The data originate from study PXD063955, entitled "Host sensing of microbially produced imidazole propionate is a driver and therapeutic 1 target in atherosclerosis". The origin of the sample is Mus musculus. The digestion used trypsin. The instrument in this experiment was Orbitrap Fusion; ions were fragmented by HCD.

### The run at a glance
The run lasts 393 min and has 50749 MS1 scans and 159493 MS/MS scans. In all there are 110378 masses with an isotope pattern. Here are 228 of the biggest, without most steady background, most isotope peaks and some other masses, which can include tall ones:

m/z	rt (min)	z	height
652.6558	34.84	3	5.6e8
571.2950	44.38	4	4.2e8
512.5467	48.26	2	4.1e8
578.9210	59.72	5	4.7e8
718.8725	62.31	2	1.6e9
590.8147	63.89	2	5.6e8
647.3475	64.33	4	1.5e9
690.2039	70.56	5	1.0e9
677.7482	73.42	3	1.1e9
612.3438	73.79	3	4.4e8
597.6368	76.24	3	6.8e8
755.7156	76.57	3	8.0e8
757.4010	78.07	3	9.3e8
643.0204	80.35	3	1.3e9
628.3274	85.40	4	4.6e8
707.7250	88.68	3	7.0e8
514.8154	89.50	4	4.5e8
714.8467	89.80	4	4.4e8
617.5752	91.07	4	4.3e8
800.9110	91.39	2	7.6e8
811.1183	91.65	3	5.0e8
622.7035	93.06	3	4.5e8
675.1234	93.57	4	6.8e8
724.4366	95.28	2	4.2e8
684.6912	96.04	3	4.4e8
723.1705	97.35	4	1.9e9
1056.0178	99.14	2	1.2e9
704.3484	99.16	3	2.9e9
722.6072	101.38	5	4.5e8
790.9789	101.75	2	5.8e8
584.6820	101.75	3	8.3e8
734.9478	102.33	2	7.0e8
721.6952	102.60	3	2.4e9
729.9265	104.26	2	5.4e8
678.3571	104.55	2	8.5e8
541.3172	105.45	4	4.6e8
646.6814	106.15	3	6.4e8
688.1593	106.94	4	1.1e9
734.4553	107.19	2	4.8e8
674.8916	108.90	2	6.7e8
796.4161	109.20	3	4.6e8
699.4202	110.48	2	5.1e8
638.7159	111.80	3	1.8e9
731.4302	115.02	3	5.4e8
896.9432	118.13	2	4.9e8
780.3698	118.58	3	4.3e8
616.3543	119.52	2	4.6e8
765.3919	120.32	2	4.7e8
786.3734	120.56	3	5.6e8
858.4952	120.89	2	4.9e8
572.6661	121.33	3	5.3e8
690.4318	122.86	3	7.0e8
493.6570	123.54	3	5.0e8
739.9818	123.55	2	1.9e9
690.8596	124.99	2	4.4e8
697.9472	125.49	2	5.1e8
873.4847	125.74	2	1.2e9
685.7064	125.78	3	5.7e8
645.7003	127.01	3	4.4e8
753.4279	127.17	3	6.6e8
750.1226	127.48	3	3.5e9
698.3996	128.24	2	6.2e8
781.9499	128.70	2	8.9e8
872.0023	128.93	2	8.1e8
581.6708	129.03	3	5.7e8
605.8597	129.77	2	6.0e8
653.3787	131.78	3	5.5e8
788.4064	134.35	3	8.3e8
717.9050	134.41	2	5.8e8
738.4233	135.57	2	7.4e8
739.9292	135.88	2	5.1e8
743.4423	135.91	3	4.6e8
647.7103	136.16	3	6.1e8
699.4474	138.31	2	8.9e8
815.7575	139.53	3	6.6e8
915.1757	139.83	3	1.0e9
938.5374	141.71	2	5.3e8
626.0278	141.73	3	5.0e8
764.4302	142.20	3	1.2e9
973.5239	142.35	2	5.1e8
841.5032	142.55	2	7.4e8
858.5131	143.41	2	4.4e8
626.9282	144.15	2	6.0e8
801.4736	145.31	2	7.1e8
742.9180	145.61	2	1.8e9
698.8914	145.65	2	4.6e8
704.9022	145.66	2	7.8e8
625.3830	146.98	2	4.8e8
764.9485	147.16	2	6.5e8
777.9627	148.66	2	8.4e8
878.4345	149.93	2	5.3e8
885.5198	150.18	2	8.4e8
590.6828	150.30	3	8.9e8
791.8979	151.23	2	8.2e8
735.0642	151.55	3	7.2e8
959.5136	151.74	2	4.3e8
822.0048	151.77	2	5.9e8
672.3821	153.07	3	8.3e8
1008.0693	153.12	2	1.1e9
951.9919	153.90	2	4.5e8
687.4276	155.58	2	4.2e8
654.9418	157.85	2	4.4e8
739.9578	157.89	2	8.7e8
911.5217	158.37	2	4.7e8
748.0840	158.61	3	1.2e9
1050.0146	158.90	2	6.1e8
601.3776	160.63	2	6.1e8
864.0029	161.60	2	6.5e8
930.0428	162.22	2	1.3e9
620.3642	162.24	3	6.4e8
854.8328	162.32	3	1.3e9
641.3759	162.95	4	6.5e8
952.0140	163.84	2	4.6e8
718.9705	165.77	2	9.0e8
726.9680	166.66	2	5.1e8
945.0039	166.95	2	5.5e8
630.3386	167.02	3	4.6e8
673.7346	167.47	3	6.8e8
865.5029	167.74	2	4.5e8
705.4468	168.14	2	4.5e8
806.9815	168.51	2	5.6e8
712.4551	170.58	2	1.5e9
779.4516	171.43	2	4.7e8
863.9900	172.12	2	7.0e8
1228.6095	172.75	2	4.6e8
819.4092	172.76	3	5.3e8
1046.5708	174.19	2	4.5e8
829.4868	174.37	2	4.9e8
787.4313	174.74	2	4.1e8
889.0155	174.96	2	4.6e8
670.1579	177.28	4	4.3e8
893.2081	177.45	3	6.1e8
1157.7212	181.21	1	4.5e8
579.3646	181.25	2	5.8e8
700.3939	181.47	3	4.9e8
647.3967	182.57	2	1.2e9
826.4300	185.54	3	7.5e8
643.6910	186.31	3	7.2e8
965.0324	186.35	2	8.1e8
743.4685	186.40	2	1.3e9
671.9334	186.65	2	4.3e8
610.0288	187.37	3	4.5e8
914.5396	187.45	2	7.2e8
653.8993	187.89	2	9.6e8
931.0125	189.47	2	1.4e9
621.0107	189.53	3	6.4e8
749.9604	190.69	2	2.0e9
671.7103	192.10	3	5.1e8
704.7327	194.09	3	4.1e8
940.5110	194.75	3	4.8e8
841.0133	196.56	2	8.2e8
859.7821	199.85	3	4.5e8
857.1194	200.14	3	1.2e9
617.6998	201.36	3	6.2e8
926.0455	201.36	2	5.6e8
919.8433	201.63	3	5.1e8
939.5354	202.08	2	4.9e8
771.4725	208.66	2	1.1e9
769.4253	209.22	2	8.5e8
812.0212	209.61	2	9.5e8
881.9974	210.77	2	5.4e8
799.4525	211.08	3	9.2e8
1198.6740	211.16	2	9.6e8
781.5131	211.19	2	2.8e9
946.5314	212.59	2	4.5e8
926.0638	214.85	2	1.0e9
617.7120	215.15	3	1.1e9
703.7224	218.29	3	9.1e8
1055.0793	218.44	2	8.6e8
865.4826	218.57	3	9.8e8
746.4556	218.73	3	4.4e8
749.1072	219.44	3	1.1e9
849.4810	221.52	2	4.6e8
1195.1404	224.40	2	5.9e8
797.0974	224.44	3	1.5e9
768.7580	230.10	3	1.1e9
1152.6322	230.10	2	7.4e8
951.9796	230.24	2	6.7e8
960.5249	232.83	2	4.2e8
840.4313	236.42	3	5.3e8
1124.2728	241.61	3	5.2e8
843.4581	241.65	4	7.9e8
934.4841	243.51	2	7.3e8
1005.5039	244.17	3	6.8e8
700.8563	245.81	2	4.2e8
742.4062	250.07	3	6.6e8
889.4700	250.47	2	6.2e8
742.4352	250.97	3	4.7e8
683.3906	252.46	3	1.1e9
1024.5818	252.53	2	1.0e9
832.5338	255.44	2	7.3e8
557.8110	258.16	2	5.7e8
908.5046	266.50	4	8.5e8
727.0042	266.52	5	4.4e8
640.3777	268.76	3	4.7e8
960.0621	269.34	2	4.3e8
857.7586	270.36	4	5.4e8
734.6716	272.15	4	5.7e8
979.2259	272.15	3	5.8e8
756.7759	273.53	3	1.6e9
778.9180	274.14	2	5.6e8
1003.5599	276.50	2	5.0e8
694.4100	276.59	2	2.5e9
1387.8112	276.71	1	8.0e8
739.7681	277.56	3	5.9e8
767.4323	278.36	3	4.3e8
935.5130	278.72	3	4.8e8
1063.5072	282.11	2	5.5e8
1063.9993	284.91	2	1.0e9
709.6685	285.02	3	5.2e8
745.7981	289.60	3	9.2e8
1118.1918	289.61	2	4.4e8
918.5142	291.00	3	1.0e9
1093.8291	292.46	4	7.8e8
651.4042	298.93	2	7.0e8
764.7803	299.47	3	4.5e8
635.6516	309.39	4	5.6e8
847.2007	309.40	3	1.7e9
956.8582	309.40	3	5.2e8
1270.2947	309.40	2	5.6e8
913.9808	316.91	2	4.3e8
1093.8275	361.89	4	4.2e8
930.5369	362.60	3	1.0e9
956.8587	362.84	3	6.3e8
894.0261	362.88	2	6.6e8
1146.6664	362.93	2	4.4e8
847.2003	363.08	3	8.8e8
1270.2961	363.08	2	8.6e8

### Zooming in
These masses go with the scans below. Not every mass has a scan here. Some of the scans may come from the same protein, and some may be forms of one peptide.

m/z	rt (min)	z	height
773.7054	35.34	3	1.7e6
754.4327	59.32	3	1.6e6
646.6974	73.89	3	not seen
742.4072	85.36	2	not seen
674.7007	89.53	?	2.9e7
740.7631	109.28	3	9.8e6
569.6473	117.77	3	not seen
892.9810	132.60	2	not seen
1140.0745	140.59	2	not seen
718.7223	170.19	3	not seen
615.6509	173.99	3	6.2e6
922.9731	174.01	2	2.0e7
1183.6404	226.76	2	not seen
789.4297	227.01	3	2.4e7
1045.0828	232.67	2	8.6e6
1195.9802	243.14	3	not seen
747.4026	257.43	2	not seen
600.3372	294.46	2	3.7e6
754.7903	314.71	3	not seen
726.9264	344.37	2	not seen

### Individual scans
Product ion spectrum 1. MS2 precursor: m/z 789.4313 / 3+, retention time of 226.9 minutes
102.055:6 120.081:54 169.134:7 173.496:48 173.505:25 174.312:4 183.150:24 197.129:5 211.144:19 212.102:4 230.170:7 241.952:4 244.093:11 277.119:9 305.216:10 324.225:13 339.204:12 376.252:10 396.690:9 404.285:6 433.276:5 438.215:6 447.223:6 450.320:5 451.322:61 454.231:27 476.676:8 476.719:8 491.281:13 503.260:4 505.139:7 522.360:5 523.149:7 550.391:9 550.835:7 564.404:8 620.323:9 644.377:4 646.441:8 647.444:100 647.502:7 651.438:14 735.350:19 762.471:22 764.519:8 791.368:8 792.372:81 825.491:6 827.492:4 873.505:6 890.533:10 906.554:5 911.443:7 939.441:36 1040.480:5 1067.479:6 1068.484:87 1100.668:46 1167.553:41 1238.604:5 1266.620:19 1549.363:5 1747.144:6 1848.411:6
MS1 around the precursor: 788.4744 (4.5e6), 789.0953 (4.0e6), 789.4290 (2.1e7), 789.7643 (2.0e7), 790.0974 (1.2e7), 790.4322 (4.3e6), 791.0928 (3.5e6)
Likeliest peptide: (tmtpro)-ADEDGFEVVPIQDPVK(tmtpro)
Estimated confidence: 99%
Protein: pre-rRNA 2'-O-ribose RNA methyltransferase FTSJ3 (Ftsj3, Q9DBE9)
Fragment annotation:
ion	m/z
imm. E	102.06
imm. F	120.08
int VP-CO	169.13
int PI-CO	183.15
int VP	197.13
int PI	211.14
int QD	244.09
int FE	277.12
cleaved tag	305.22
y3^2	324.23
int PIQ	339.20
b1	376.25
y1	451.32
int PIQD	454.23
b2	491.28
y2	550.39
y7^2	550.84
b3	620.32
y3	647.44
b4	735.35
y4	762.47
b5	792.37
y5-NH3	873.51
y5	890.53
a6	911.44
b6	939.44
b7	1068.48
y7	1100.67
b8	1167.55
b9	1266.62

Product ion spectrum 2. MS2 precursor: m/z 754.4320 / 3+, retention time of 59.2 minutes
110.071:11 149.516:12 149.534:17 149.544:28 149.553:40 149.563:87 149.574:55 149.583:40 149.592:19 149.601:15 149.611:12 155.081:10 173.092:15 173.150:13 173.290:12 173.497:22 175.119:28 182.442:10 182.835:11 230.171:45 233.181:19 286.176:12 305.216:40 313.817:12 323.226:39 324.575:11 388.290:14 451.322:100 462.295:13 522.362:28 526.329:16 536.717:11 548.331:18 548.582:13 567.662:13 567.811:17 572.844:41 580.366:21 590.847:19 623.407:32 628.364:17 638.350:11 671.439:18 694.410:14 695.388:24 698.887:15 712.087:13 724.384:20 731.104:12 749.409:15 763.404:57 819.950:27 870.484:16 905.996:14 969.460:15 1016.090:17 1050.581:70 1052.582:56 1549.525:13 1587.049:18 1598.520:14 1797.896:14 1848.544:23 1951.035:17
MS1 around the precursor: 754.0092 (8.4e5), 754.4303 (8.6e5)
Likeliest peptide: (tmtpro)-GK(tmtpro)EQESEELTAK(tmtpro)
Estimated confidence: 99%
Protein: Kinetochore protein Spc25 (Spc25, Q3UA16)
Fragment annotation:
ion	m/z
int LTA	286.18
cleaved tag	305.22
y1	451.32
b3^2	462.30
y2	522.36
b4^2	526.33
b5^2	590.85
y3	623.41
b7^2	698.89
b8^2	763.40
b9^2	819.95
b10^2	870.48
b11^2	906.00

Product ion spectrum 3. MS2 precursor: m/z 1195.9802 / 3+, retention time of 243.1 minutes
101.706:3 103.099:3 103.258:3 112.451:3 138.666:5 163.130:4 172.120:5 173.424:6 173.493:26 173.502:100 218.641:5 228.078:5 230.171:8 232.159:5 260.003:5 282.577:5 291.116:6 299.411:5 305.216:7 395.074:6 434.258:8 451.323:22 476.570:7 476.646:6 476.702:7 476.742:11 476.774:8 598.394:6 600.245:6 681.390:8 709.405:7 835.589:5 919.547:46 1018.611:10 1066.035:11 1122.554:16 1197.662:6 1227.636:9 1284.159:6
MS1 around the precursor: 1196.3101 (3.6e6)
Likeliest peptide: (tmtpro)-FTQVDDNK(tmtpro)EEEGENPLLVPLEEK(tmtpro) at M+1
Estimated confidence: 90%
Protein: pre-rRNA 2'-O-ribose RNA methyltransferase FTSJ3 (Ftsj3, Q9DBE9)
Fragment annotation:
ion	m/z
cleaved tag	305.22
y1	451.32
b3	681.39
y3	709.41
y5	919.55
y6	1018.61
b14^2	1122.55
b16^2	1227.64
b17^2	1284.16

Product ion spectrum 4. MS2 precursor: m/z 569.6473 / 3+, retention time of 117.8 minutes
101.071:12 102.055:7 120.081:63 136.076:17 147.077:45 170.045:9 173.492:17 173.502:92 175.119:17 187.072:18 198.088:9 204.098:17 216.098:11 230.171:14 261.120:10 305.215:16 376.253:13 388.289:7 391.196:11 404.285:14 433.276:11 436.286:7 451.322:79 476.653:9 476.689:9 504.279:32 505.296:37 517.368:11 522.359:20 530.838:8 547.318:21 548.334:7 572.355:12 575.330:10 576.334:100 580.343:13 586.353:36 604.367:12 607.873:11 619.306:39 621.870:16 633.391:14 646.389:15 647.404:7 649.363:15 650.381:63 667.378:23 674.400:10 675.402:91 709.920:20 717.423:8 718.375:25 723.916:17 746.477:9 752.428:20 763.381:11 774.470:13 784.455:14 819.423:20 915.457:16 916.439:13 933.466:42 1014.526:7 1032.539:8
Likeliest peptide: (tmtpro)-AEAVVNTVDISER
Estimated confidence: 99%
Protein: pre-rRNA 2'-O-ribose RNA methyltransferase FTSJ3 (Ftsj3, Q9DBE9)
Fragment annotation:
ion	m/z
imm. E	102.06
y1	175.12
cleaved tag	305.22
b1	376.25
y3	391.20
y4	504.28
b2	505.30
a3	548.33
b3	576.33
y5	619.31
a4	647.40
b4	675.40
y6	718.38
a5	746.48
b5	774.47
y7	819.42
y8-H2O	915.46
y8-NH3	916.44
y8	933.47
y9-H2O	1014.53
y9	1032.54

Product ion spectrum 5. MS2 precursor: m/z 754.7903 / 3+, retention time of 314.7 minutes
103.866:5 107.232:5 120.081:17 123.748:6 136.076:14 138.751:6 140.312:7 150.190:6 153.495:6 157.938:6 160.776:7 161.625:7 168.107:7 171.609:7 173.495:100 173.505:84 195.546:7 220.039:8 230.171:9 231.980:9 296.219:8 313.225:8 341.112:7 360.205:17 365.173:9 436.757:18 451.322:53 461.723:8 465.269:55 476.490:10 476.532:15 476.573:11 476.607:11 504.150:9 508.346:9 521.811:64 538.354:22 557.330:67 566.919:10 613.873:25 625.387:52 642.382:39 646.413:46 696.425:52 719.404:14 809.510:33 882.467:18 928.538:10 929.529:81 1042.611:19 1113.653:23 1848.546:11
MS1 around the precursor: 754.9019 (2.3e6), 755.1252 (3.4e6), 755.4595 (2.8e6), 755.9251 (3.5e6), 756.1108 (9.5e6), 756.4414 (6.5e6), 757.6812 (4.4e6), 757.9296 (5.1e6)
Likeliest peptide: (tmtpro)-ILDPEGLALGAVIASSK(tmtpro)
Estimated confidence: 99%
Protein: pre-rRNA 2'-O-ribose RNA methyltransferase FTSJ3 (Ftsj3, Q9DBE9)
Fragment annotation:
ion	m/z
y1	451.32
y2	538.35
y3	625.39
b3	646.41
y4	696.43
y5	809.51
b6	929.53
b7	1042.61
b8	1113.65

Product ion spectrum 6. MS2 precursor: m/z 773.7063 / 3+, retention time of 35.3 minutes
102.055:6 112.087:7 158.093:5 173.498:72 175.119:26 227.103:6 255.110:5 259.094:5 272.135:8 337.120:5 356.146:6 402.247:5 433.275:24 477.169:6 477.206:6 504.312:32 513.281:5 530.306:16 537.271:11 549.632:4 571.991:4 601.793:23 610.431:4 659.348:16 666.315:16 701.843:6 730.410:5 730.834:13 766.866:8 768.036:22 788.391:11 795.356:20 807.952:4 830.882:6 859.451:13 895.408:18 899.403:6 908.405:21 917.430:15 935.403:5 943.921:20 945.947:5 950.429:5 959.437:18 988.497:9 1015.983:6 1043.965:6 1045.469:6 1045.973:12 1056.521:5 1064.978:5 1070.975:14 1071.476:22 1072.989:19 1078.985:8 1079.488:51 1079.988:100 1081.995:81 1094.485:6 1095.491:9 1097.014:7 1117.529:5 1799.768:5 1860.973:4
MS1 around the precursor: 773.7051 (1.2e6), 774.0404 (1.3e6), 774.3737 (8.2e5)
Likeliest peptide: (tmtpro)-QAPEEEEEREEEQLNR
Estimated confidence: 99%
Protein: pre-rRNA 2'-O-ribose RNA methyltransferase FTSJ3 (Ftsj3, Q9DBE9)
Fragment annotation:
ion	m/z
imm. E	102.06
imm. R-NH3	112.09
y1-NH3	158.09
y1	175.12
int PE	227.10
int EE	259.09
y2-NH3	272.14
int PEE	356.15
y3	402.25
b1	433.28
b2	504.31
y4-NH3	513.28
y4	530.31
y8^2	537.27
y9^2	601.79
y5	659.35
y10^2	666.32
b9^2	701.84
b4	730.41
y11^2	730.83
precursor-NH3^3	768.04
y6	788.39
y12^2	795.36
b11^2	830.88
b5	859.45
b12^2	895.41
y14-H2O^2	899.40
y14^2	908.41
y7	917.43
y15-NH3^2	935.40
y15^2	943.92
b13-H2O^2	950.43
b13^2	959.44
b6	988.50
b14^2	1015.98
b7	1117.53

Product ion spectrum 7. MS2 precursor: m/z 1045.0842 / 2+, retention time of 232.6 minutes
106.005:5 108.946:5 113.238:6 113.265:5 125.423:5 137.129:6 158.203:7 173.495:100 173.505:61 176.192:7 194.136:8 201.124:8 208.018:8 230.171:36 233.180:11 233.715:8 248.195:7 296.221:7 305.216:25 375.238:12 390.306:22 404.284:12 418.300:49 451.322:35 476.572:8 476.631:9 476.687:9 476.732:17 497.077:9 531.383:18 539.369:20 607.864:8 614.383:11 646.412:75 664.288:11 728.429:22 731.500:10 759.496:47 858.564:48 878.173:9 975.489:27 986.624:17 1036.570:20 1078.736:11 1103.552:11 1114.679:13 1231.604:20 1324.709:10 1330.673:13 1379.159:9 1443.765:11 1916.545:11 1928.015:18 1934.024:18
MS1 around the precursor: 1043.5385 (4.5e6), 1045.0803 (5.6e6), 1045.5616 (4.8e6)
Likeliest peptide: (tmtpro)-LLDLVQQSC(cam)NYK(tmtpro)
Estimated confidence: 99%
Protein: NHP2-like protein 1 (Snu13, Q9D0T1)
Fragment annotation:
ion	m/z
cleaved tag	305.22
a1	390.31
b1	418.30
y1	451.32
b2	531.38
y2	614.38
b3	646.41
y3	728.43
a4	731.50
b4	759.50
b5	858.56
y5	975.49
b6	986.62
precursor-NH3^2	1036.57
y6	1103.55
b7	1114.68
y7	1231.60
y8	1330.67
y9	1443.77

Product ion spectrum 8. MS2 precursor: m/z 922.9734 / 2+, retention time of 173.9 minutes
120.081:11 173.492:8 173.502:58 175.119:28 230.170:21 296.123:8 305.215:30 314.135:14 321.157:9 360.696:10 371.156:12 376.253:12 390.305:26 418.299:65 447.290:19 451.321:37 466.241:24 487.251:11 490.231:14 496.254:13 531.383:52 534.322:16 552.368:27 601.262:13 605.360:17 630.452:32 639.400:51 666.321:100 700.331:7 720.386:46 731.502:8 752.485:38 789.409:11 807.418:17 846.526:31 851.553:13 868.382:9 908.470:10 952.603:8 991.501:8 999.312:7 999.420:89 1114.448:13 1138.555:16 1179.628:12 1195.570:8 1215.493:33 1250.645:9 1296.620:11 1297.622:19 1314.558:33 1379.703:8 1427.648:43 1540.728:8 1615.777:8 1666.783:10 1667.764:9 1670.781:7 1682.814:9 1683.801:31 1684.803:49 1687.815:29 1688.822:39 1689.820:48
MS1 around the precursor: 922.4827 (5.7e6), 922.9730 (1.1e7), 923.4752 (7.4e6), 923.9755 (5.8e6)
Likeliest peptide: (tmtpro)-LLVTDMSDAEQYR
Estimated confidence: 99%
Protein: Histone acetyltransferase type B catalytic subunit (Hat1, Q8BY71)
Fragment annotation:
ion	m/z
y1	175.12
cleaved tag	305.22
y2-NH3	321.16
a1	390.31
b1	418.30
y3	466.24
b2	531.38
b3	630.45
y5	666.32
b4	731.50
b5	846.53
y7	868.38
y8	999.42
y9	1114.45
b8	1179.63
y10	1215.49
y11	1314.56
b10	1379.70
y12	1427.65
Likely co-fragmented peptide: (tmtpro)-AASADSTTEGTPTDGFTVLSTK(tmtpro) (3+, m/z 922.48): b2 447.29, y1 451.32, b3 534.32, y2 552.37, b4 605.36, y3 639.40, b5 720.39, y4 752.49, b6 807.42, y5 851.55, b7 908.47, y6 952.60, b9 1138.56, b10 1195.57, b11 1296.62, b15 1666.78

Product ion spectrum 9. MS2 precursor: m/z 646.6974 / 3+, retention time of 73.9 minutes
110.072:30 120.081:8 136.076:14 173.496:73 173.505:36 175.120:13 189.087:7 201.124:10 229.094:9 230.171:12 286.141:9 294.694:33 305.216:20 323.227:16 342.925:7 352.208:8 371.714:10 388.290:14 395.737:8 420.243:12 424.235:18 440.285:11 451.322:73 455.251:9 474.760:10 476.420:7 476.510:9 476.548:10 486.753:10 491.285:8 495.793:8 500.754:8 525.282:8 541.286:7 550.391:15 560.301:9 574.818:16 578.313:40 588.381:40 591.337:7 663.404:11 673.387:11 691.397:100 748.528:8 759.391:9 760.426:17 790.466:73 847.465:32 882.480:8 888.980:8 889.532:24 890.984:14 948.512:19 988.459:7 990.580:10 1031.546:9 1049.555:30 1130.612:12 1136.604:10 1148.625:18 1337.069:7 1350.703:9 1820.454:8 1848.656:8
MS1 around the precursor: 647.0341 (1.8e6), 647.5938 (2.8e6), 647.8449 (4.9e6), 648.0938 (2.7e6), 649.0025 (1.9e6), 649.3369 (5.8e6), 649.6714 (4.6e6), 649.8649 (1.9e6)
Likeliest peptide: (tmtpro)-DASLVVTTSGDHK(tmtpro)
Estimated confidence: 99%
Protein: Angio-associated migratory cell protein (Aamp, J3QN89)
Fragment annotation:
ion	m/z
imm. H	110.07
int TS	189.09
int SL	201.12
y2^2	294.69
cleaved tag	305.22
y3^2	352.21
y4-H2O^2	371.71
b1	420.24
y5^2	424.24
y1	451.32
y6^2	474.76
b2	491.29
y7^2	525.28
b3-H2O	560.30
y8^2	574.82
b3	578.31
y2	588.38
a4	663.40
b4-H2O	673.39
b4	691.40
y4	760.43
b5	790.47
y5	847.47
b6	889.53
y6	948.51
b7	990.58
y7-H2O	1031.55
y7	1049.56
y8-H2O	1130.61
y8	1148.63
b11	1350.70

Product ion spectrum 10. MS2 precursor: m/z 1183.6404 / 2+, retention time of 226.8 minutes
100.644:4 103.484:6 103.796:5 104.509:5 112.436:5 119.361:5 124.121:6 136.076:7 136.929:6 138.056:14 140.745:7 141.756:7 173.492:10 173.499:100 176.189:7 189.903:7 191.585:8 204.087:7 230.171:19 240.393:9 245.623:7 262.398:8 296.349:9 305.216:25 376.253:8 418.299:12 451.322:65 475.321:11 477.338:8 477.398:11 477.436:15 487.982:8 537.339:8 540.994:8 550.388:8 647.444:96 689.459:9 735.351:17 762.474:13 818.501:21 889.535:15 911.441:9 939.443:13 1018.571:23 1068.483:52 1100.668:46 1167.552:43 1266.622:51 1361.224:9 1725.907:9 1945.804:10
The same neutral mass as scan 1, at another charge and at about the same time. Recurring here: that scan's b7, b8, b9, y1, y2, y3, y4 and y7.
Likeliest peptide: (tmtpro)-ADEDGFEVVPIQDPVK(tmtpro)
Estimated confidence: 99%
Protein: pre-rRNA 2'-O-ribose RNA methyltransferase FTSJ3 (Ftsj3, Q9DBE9)
Fragment annotation:
ion	m/z
cleaved tag	305.22
b1	376.25
y1	451.32
y2	550.39
y3	647.44
b4	735.35
y4	762.47
a6	911.44
b6	939.44
b7	1068.48
y7	1100.67
b8	1167.55
b9	1266.62

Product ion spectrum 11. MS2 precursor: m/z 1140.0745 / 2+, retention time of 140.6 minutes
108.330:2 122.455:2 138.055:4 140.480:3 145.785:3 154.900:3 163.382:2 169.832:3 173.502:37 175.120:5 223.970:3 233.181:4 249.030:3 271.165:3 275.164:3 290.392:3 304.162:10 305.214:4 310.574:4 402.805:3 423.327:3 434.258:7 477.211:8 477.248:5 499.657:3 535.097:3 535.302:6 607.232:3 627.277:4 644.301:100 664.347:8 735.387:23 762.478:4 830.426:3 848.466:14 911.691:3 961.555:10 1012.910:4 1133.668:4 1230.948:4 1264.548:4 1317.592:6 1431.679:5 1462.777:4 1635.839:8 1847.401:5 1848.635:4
Likeliest peptide: (tmtpro)-ETEAILGTEAVTDPGGEER at M+1
Estimated confidence: 99%
Protein: pre-rRNA 2'-O-ribose RNA methyltransferase FTSJ3 (Ftsj3, Q9DBE9)
Fragment annotation:
ion	m/z
y1	175.12
y2	304.16
cleaved tag	305.21
b1	434.26
b2	535.30
y6-NH3	627.28
y6	644.30
b3	664.35
b4	735.39
b5	848.47
b6	961.56
y13	1317.59

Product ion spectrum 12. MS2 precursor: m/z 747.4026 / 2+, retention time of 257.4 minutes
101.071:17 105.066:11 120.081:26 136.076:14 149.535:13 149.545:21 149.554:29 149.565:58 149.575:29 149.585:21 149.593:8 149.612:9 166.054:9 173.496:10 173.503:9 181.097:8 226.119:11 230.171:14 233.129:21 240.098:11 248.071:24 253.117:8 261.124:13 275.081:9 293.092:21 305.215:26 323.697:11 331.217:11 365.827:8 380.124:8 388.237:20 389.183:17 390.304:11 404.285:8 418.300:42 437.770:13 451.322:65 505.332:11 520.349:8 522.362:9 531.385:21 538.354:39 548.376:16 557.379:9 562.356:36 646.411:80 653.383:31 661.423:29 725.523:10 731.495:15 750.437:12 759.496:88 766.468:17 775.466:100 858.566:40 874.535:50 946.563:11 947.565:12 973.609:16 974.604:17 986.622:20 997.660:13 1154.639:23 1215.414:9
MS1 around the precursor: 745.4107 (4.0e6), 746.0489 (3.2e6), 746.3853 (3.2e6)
Relative to scan 7, this peptide measures about 595.36 Da lighter. Recurring here: scan 7's b1, b2, b3, b4, b5 and b6. Moved by the same mass: scan 7's y5 to 380.12 (y3 here).
Likeliest peptide: (tmtpro)-LLDLVQQSC(cam)N
Estimated confidence: 99%
Protein: NHP2-like protein 1 (Snu13, Q9D0T1)
Fragment annotation:
ion	m/z
imm. Q	101.07
y2-H2O	275.08
y2	293.09
cleaved tag	305.22
y3	380.12
a1	390.30
b1	418.30
b2	531.39
b3	646.41
b4	759.50
b5	858.57
b6	986.62

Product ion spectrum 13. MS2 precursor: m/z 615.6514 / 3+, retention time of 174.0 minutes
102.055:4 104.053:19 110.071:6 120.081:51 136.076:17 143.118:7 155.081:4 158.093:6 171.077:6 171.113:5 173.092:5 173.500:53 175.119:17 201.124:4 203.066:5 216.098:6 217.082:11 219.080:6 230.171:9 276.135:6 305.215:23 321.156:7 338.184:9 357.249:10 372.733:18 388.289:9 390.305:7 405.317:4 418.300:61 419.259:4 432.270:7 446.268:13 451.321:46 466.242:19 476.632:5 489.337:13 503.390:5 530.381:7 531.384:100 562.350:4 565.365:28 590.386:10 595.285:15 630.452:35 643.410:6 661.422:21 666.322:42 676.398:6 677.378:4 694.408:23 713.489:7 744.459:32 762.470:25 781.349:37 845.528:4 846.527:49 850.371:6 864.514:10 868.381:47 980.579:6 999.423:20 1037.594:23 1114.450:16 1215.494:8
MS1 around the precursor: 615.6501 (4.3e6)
Same neutral mass as scan 8, at another charge and at about the same time. Shared peaks include that scan's b5, y1, y3, y5, y7, y8, y9 and y10.
Likeliest peptide: (tmtpro)-LLVTDMSDAEQYR
Estimated confidence: 99%
Protein: Histone acetyltransferase type B catalytic subunit (Hat1, Q8BY71)
Fragment annotation:
ion	m/z
imm. E	102.06
imm. M	104.05
imm. Y	136.08
y1-NH3	158.09
y1	175.12
int VT	201.12
int SD	203.07
int TD	217.08
int MS	219.08
cleaved tag	305.22
y2-NH3	321.16
y2	338.18
a1	390.31
b1	418.30
y3	466.24
a2	503.39
b2	531.38
y4	595.29
b3	630.45
y5	666.32
b4-H2O	713.49
y6	781.35
b5	846.53
y7-H2O	850.37
y7	868.38
y8	999.42
y9	1114.45
y10	1215.49

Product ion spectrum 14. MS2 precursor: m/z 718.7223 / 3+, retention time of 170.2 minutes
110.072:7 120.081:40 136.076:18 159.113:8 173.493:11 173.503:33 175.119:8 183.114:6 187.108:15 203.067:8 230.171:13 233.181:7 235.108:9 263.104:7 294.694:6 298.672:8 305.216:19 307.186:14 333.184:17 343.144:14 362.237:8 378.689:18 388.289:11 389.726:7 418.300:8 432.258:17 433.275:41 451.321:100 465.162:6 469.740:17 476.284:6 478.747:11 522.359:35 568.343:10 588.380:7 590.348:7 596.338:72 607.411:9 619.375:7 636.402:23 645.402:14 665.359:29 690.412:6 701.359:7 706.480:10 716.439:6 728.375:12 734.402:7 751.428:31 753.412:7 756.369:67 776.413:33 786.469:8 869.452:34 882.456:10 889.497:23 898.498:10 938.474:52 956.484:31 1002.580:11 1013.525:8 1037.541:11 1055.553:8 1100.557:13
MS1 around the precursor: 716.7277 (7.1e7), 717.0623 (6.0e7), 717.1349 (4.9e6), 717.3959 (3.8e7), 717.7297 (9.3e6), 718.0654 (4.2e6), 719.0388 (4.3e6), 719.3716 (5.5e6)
Likeliest peptide: (tmtpro)-LGDGELLFEC(cam)AGHK(tmtpro)
Estimated confidence: 99%
Protein: Angio-associated migratory cell protein (Aamp, J3QN89)
Fragment annotation:
ion	m/z
imm. H	110.07
imm. F	120.08
y2^2	294.69
cleaved tag	305.22
b1	418.30
y1	451.32
y2	588.38
b3	590.35
y3	645.40
y4	716.44
b5	776.41
b6	889.50
b7	1002.58
Likely co-fragmented peptide: (tmtpro)-GAYC(cam)LSVSDFDNAK(tmtpro) (3+, m/z 719.04): b2 433.28, y2 522.36, b3 596.34, y3 636.40, y4 751.43, b4 756.37, b5 869.45, y5 898.50, b6 956.48, y6 1013.53, b7 1055.55, y7 1100.56

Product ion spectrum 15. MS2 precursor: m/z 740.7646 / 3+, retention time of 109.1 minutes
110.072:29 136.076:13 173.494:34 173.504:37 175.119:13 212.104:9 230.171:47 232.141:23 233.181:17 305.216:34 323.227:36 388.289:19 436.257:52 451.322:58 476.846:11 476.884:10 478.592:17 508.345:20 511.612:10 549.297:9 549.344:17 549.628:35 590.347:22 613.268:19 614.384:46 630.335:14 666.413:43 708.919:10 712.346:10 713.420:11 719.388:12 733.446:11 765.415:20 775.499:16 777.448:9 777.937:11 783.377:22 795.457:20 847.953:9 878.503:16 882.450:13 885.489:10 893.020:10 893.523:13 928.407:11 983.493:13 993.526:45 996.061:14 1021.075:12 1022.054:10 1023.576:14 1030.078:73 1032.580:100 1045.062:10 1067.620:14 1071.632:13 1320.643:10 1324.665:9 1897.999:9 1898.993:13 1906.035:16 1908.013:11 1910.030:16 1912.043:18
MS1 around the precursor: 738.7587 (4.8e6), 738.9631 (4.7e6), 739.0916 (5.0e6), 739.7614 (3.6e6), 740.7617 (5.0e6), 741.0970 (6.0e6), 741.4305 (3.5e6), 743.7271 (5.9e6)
Likeliest peptide: (tmtpro)-MISEIDK(tmtpro)EGTGK(tmtpro)
Estimated confidence: 99%
Protein: Centrin-2 (Cetn2, Q9R1K9)
Fragment annotation:
ion	m/z
cleaved tag	305.22
b1	436.26
y1	451.32
y2	508.35
b2	549.34
y6^2	614.38
y4	666.41
b7^2	713.42
b4	765.42
y5-H2O	777.45
b8^2	777.94
y5	795.46
b5	878.50
b11^2	885.49
y11^2	893.02
y11^2+i	893.52
b6	993.53

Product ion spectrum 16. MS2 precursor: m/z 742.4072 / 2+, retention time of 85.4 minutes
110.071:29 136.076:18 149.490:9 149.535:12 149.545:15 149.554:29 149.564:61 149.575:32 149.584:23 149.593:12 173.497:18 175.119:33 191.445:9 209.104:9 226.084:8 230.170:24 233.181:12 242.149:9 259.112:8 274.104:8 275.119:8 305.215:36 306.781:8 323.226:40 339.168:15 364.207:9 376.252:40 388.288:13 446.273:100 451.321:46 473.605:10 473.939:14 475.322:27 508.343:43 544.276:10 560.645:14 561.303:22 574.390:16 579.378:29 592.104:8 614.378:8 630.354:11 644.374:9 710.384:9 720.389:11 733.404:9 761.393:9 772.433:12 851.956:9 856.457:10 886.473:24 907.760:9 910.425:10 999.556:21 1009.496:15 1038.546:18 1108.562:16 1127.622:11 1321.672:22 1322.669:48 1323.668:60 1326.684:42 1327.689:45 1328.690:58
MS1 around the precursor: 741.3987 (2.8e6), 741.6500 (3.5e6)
Likeliest peptide: (tmtpro)-AVVGYEDGTIR
Estimated confidence: 99%
Protein: Angio-associated migratory cell protein (Aamp, J3QN89)
Fragment annotation:
ion	m/z
imm. Y	136.08
y1	175.12
int DGT	274.10
cleaved tag	305.22
b1	376.25
y4	446.27
b2	475.32
y5-NH3	544.28
y5	561.30
b3	574.39
precursor-H2O^2	733.40
y8	910.43
y9	1009.50
b7	1038.55
y10	1108.56

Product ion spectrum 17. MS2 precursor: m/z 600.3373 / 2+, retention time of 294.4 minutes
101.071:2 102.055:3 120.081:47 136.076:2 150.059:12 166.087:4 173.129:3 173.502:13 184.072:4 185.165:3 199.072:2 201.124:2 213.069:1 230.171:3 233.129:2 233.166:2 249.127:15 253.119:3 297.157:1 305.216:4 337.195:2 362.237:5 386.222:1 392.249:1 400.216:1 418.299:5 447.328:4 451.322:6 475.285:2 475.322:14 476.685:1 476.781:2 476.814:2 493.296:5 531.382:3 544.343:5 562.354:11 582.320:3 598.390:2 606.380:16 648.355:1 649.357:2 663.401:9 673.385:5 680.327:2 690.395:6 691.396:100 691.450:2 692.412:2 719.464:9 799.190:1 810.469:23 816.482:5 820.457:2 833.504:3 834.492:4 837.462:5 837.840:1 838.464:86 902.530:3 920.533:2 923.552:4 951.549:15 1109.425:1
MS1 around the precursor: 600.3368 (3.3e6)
Likeliest peptide: (tmtpro)-GISEFIVM
Estimated confidence: 99%
Protein: NHP2-like protein 1 (Snu13, Q9D0T1)
Fragment annotation:
ion	m/z
imm. E	102.06
imm. F	120.08
y1	150.06
int IS-CO	173.13
int IS	201.12
y2	249.13
cleaved tag	305.22
b1	362.24
a2	447.33
b2	475.32
b3-H2O	544.34
b3	562.35
a4	663.40
b4-H2O	673.39
b4	691.40
a5	810.47
b5-H2O	820.46
b5	838.46
a6	923.55
b6	951.55

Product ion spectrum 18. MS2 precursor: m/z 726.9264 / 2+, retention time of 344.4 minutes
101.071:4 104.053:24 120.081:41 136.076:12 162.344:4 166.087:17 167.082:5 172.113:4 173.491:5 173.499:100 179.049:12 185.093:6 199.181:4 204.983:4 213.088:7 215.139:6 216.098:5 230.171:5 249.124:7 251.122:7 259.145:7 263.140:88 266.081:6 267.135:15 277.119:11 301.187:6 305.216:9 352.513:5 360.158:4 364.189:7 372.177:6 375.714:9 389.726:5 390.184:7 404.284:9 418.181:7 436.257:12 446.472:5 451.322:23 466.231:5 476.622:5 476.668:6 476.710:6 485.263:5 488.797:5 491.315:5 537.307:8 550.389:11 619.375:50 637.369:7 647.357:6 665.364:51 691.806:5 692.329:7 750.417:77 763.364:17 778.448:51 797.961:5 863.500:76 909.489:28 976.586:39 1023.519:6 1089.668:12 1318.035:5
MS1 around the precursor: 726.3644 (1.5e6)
Likeliest peptide: (tmtpro)-VSQMLILTPF
Estimated confidence: 99%
Protein: Histone acetyltransferase type B catalytic subunit (Hat1, Q8BY71)
Fragment annotation:
ion	m/z
imm. Q	101.07
imm. M	104.05
imm. F	120.08
y1	166.09
int LT	215.14
int SQ	216.10
y2	263.14
cleaved tag	305.22
y3	364.19
b1	404.28
b2	491.32
b3	619.38
b4	750.42
b5	863.50
b6	976.59
b7	1089.67

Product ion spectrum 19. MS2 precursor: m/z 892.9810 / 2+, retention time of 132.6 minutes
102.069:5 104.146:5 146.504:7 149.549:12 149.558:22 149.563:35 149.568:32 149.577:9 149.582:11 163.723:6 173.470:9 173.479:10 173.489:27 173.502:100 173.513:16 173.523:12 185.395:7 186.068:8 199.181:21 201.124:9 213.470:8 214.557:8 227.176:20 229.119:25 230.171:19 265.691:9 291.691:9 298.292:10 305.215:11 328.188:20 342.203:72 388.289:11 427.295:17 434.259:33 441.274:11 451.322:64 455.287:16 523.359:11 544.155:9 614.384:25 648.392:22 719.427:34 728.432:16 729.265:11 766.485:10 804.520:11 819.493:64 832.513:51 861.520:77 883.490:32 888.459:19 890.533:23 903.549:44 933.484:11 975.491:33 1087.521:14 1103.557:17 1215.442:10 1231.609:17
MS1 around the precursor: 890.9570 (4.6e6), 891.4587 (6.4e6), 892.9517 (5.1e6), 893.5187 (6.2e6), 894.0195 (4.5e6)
Compared with scan 7, this peptide measures about 304.21 Da lighter. Shared peaks include scan 7's y1, y2, y3, y5, y6 and y7. Moved by the same mass: that scan's b2 to 227.18, b3 to 342.20, b4 to 455.29.
Likeliest peptide: LLDLVQQSC(cam)NYK(tmtpro)
Estimated confidence: 99%
Protein: NHP2-like protein 1 (Snu13, Q9D0T1)
Fragment annotation:
ion	m/z
a2	199.18
b2	227.18
cleaved tag	305.22
int DLV	328.19
b3	342.20
a4	427.30
int LDLV	441.27
y1	451.32
b4	455.29
y2	614.38
y3	728.43
y4	888.46
y5	975.49
y6	1103.56
y7	1231.61

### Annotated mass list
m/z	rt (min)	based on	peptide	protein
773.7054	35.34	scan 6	(tmtpro)-QAPEEEEEREEEQLNR	Ftsj3
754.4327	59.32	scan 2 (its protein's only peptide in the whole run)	(tmtpro)-GK(tmtpro)EQESEELTAK(tmtpro)	Spc25 (rests on one peptide)
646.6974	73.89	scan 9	(tmtpro)-DASLVVTTSGDHK(tmtpro)	Aamp
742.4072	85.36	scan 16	(tmtpro)-AVVGYEDGTIR	Aamp
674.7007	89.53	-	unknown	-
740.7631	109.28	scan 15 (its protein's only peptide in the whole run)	(tmtpro)-MISEIDK(tmtpro)EGTGK(tmtpro)	Cetn2 (rests on one peptide)
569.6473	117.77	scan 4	(tmtpro)-AEAVVNTVDISER	Ftsj3
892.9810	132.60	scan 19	LLDLVQQSC(cam)NYK(tmtpro)	Snu13
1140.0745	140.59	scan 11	(tmtpro)-ETEAILGTEAVTDPGGEER at M+1	Ftsj3
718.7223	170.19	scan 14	(tmtpro)-LGDGELLFEC(cam)AGHK(tmtpro)	Aamp
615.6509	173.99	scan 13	(tmtpro)-LLVTDMSDAEQYR	Hat1
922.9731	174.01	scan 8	(tmtpro)-LLVTDMSDAEQYR	Hat1
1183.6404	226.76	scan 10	(tmtpro)-ADEDGFEVVPIQDPVK(tmtpro)	Ftsj3
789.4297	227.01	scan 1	(tmtpro)-ADEDGFEVVPIQDPVK(tmtpro)	Ftsj3
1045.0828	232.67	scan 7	(tmtpro)-LLDLVQQSC(cam)NYK(tmtpro)	Snu13
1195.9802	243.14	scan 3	(tmtpro)-FTQVDDNK(tmtpro)EEEGENPLLVPLEEK(tmtpro) at M+1	Ftsj3
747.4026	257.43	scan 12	(tmtpro)-LLDLVQQSC(cam)N	Snu13
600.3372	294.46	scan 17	(tmtpro)-GISEFIVM	Snu13
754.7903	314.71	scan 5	(tmtpro)-ILDPEGLALGAVIASSK(tmtpro)	Ftsj3
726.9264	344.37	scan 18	(tmtpro)-VSQMLILTPF	Hat1

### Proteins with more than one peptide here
- Scans 1, 3, 4, 5, 6, 10 and 11: 6 peptides of pre-rRNA 2'-O-ribose RNA methyltransferase FTSJ3 (Ftsj3, Q9DBE9). These scans cover residues 353-368, 492-514, 586-604, 635-650, 653-669 and 755-767 of its 838 residues.
- Scans 7, 12, 17 and 19: 3 peptides of NHP2-like protein 1 (Snu13, Q9D0T1). These scans cover residues 22-33 and 49-56 of its 128 residues.
- Scans 8, 13 and 18: 2 peptides of Histone acetyltransferase type B catalytic subunit (Hat1, Q8BY71). These scans cover residues 235-244 and 334-346 of its 416 residues.
- Scans 9, 14 and 16: 3 peptides of Angio-associated migratory cell protein (Aamp, J3QN89). These scans cover residues 123-136, 232-242 and 413-425 of its 436 residues.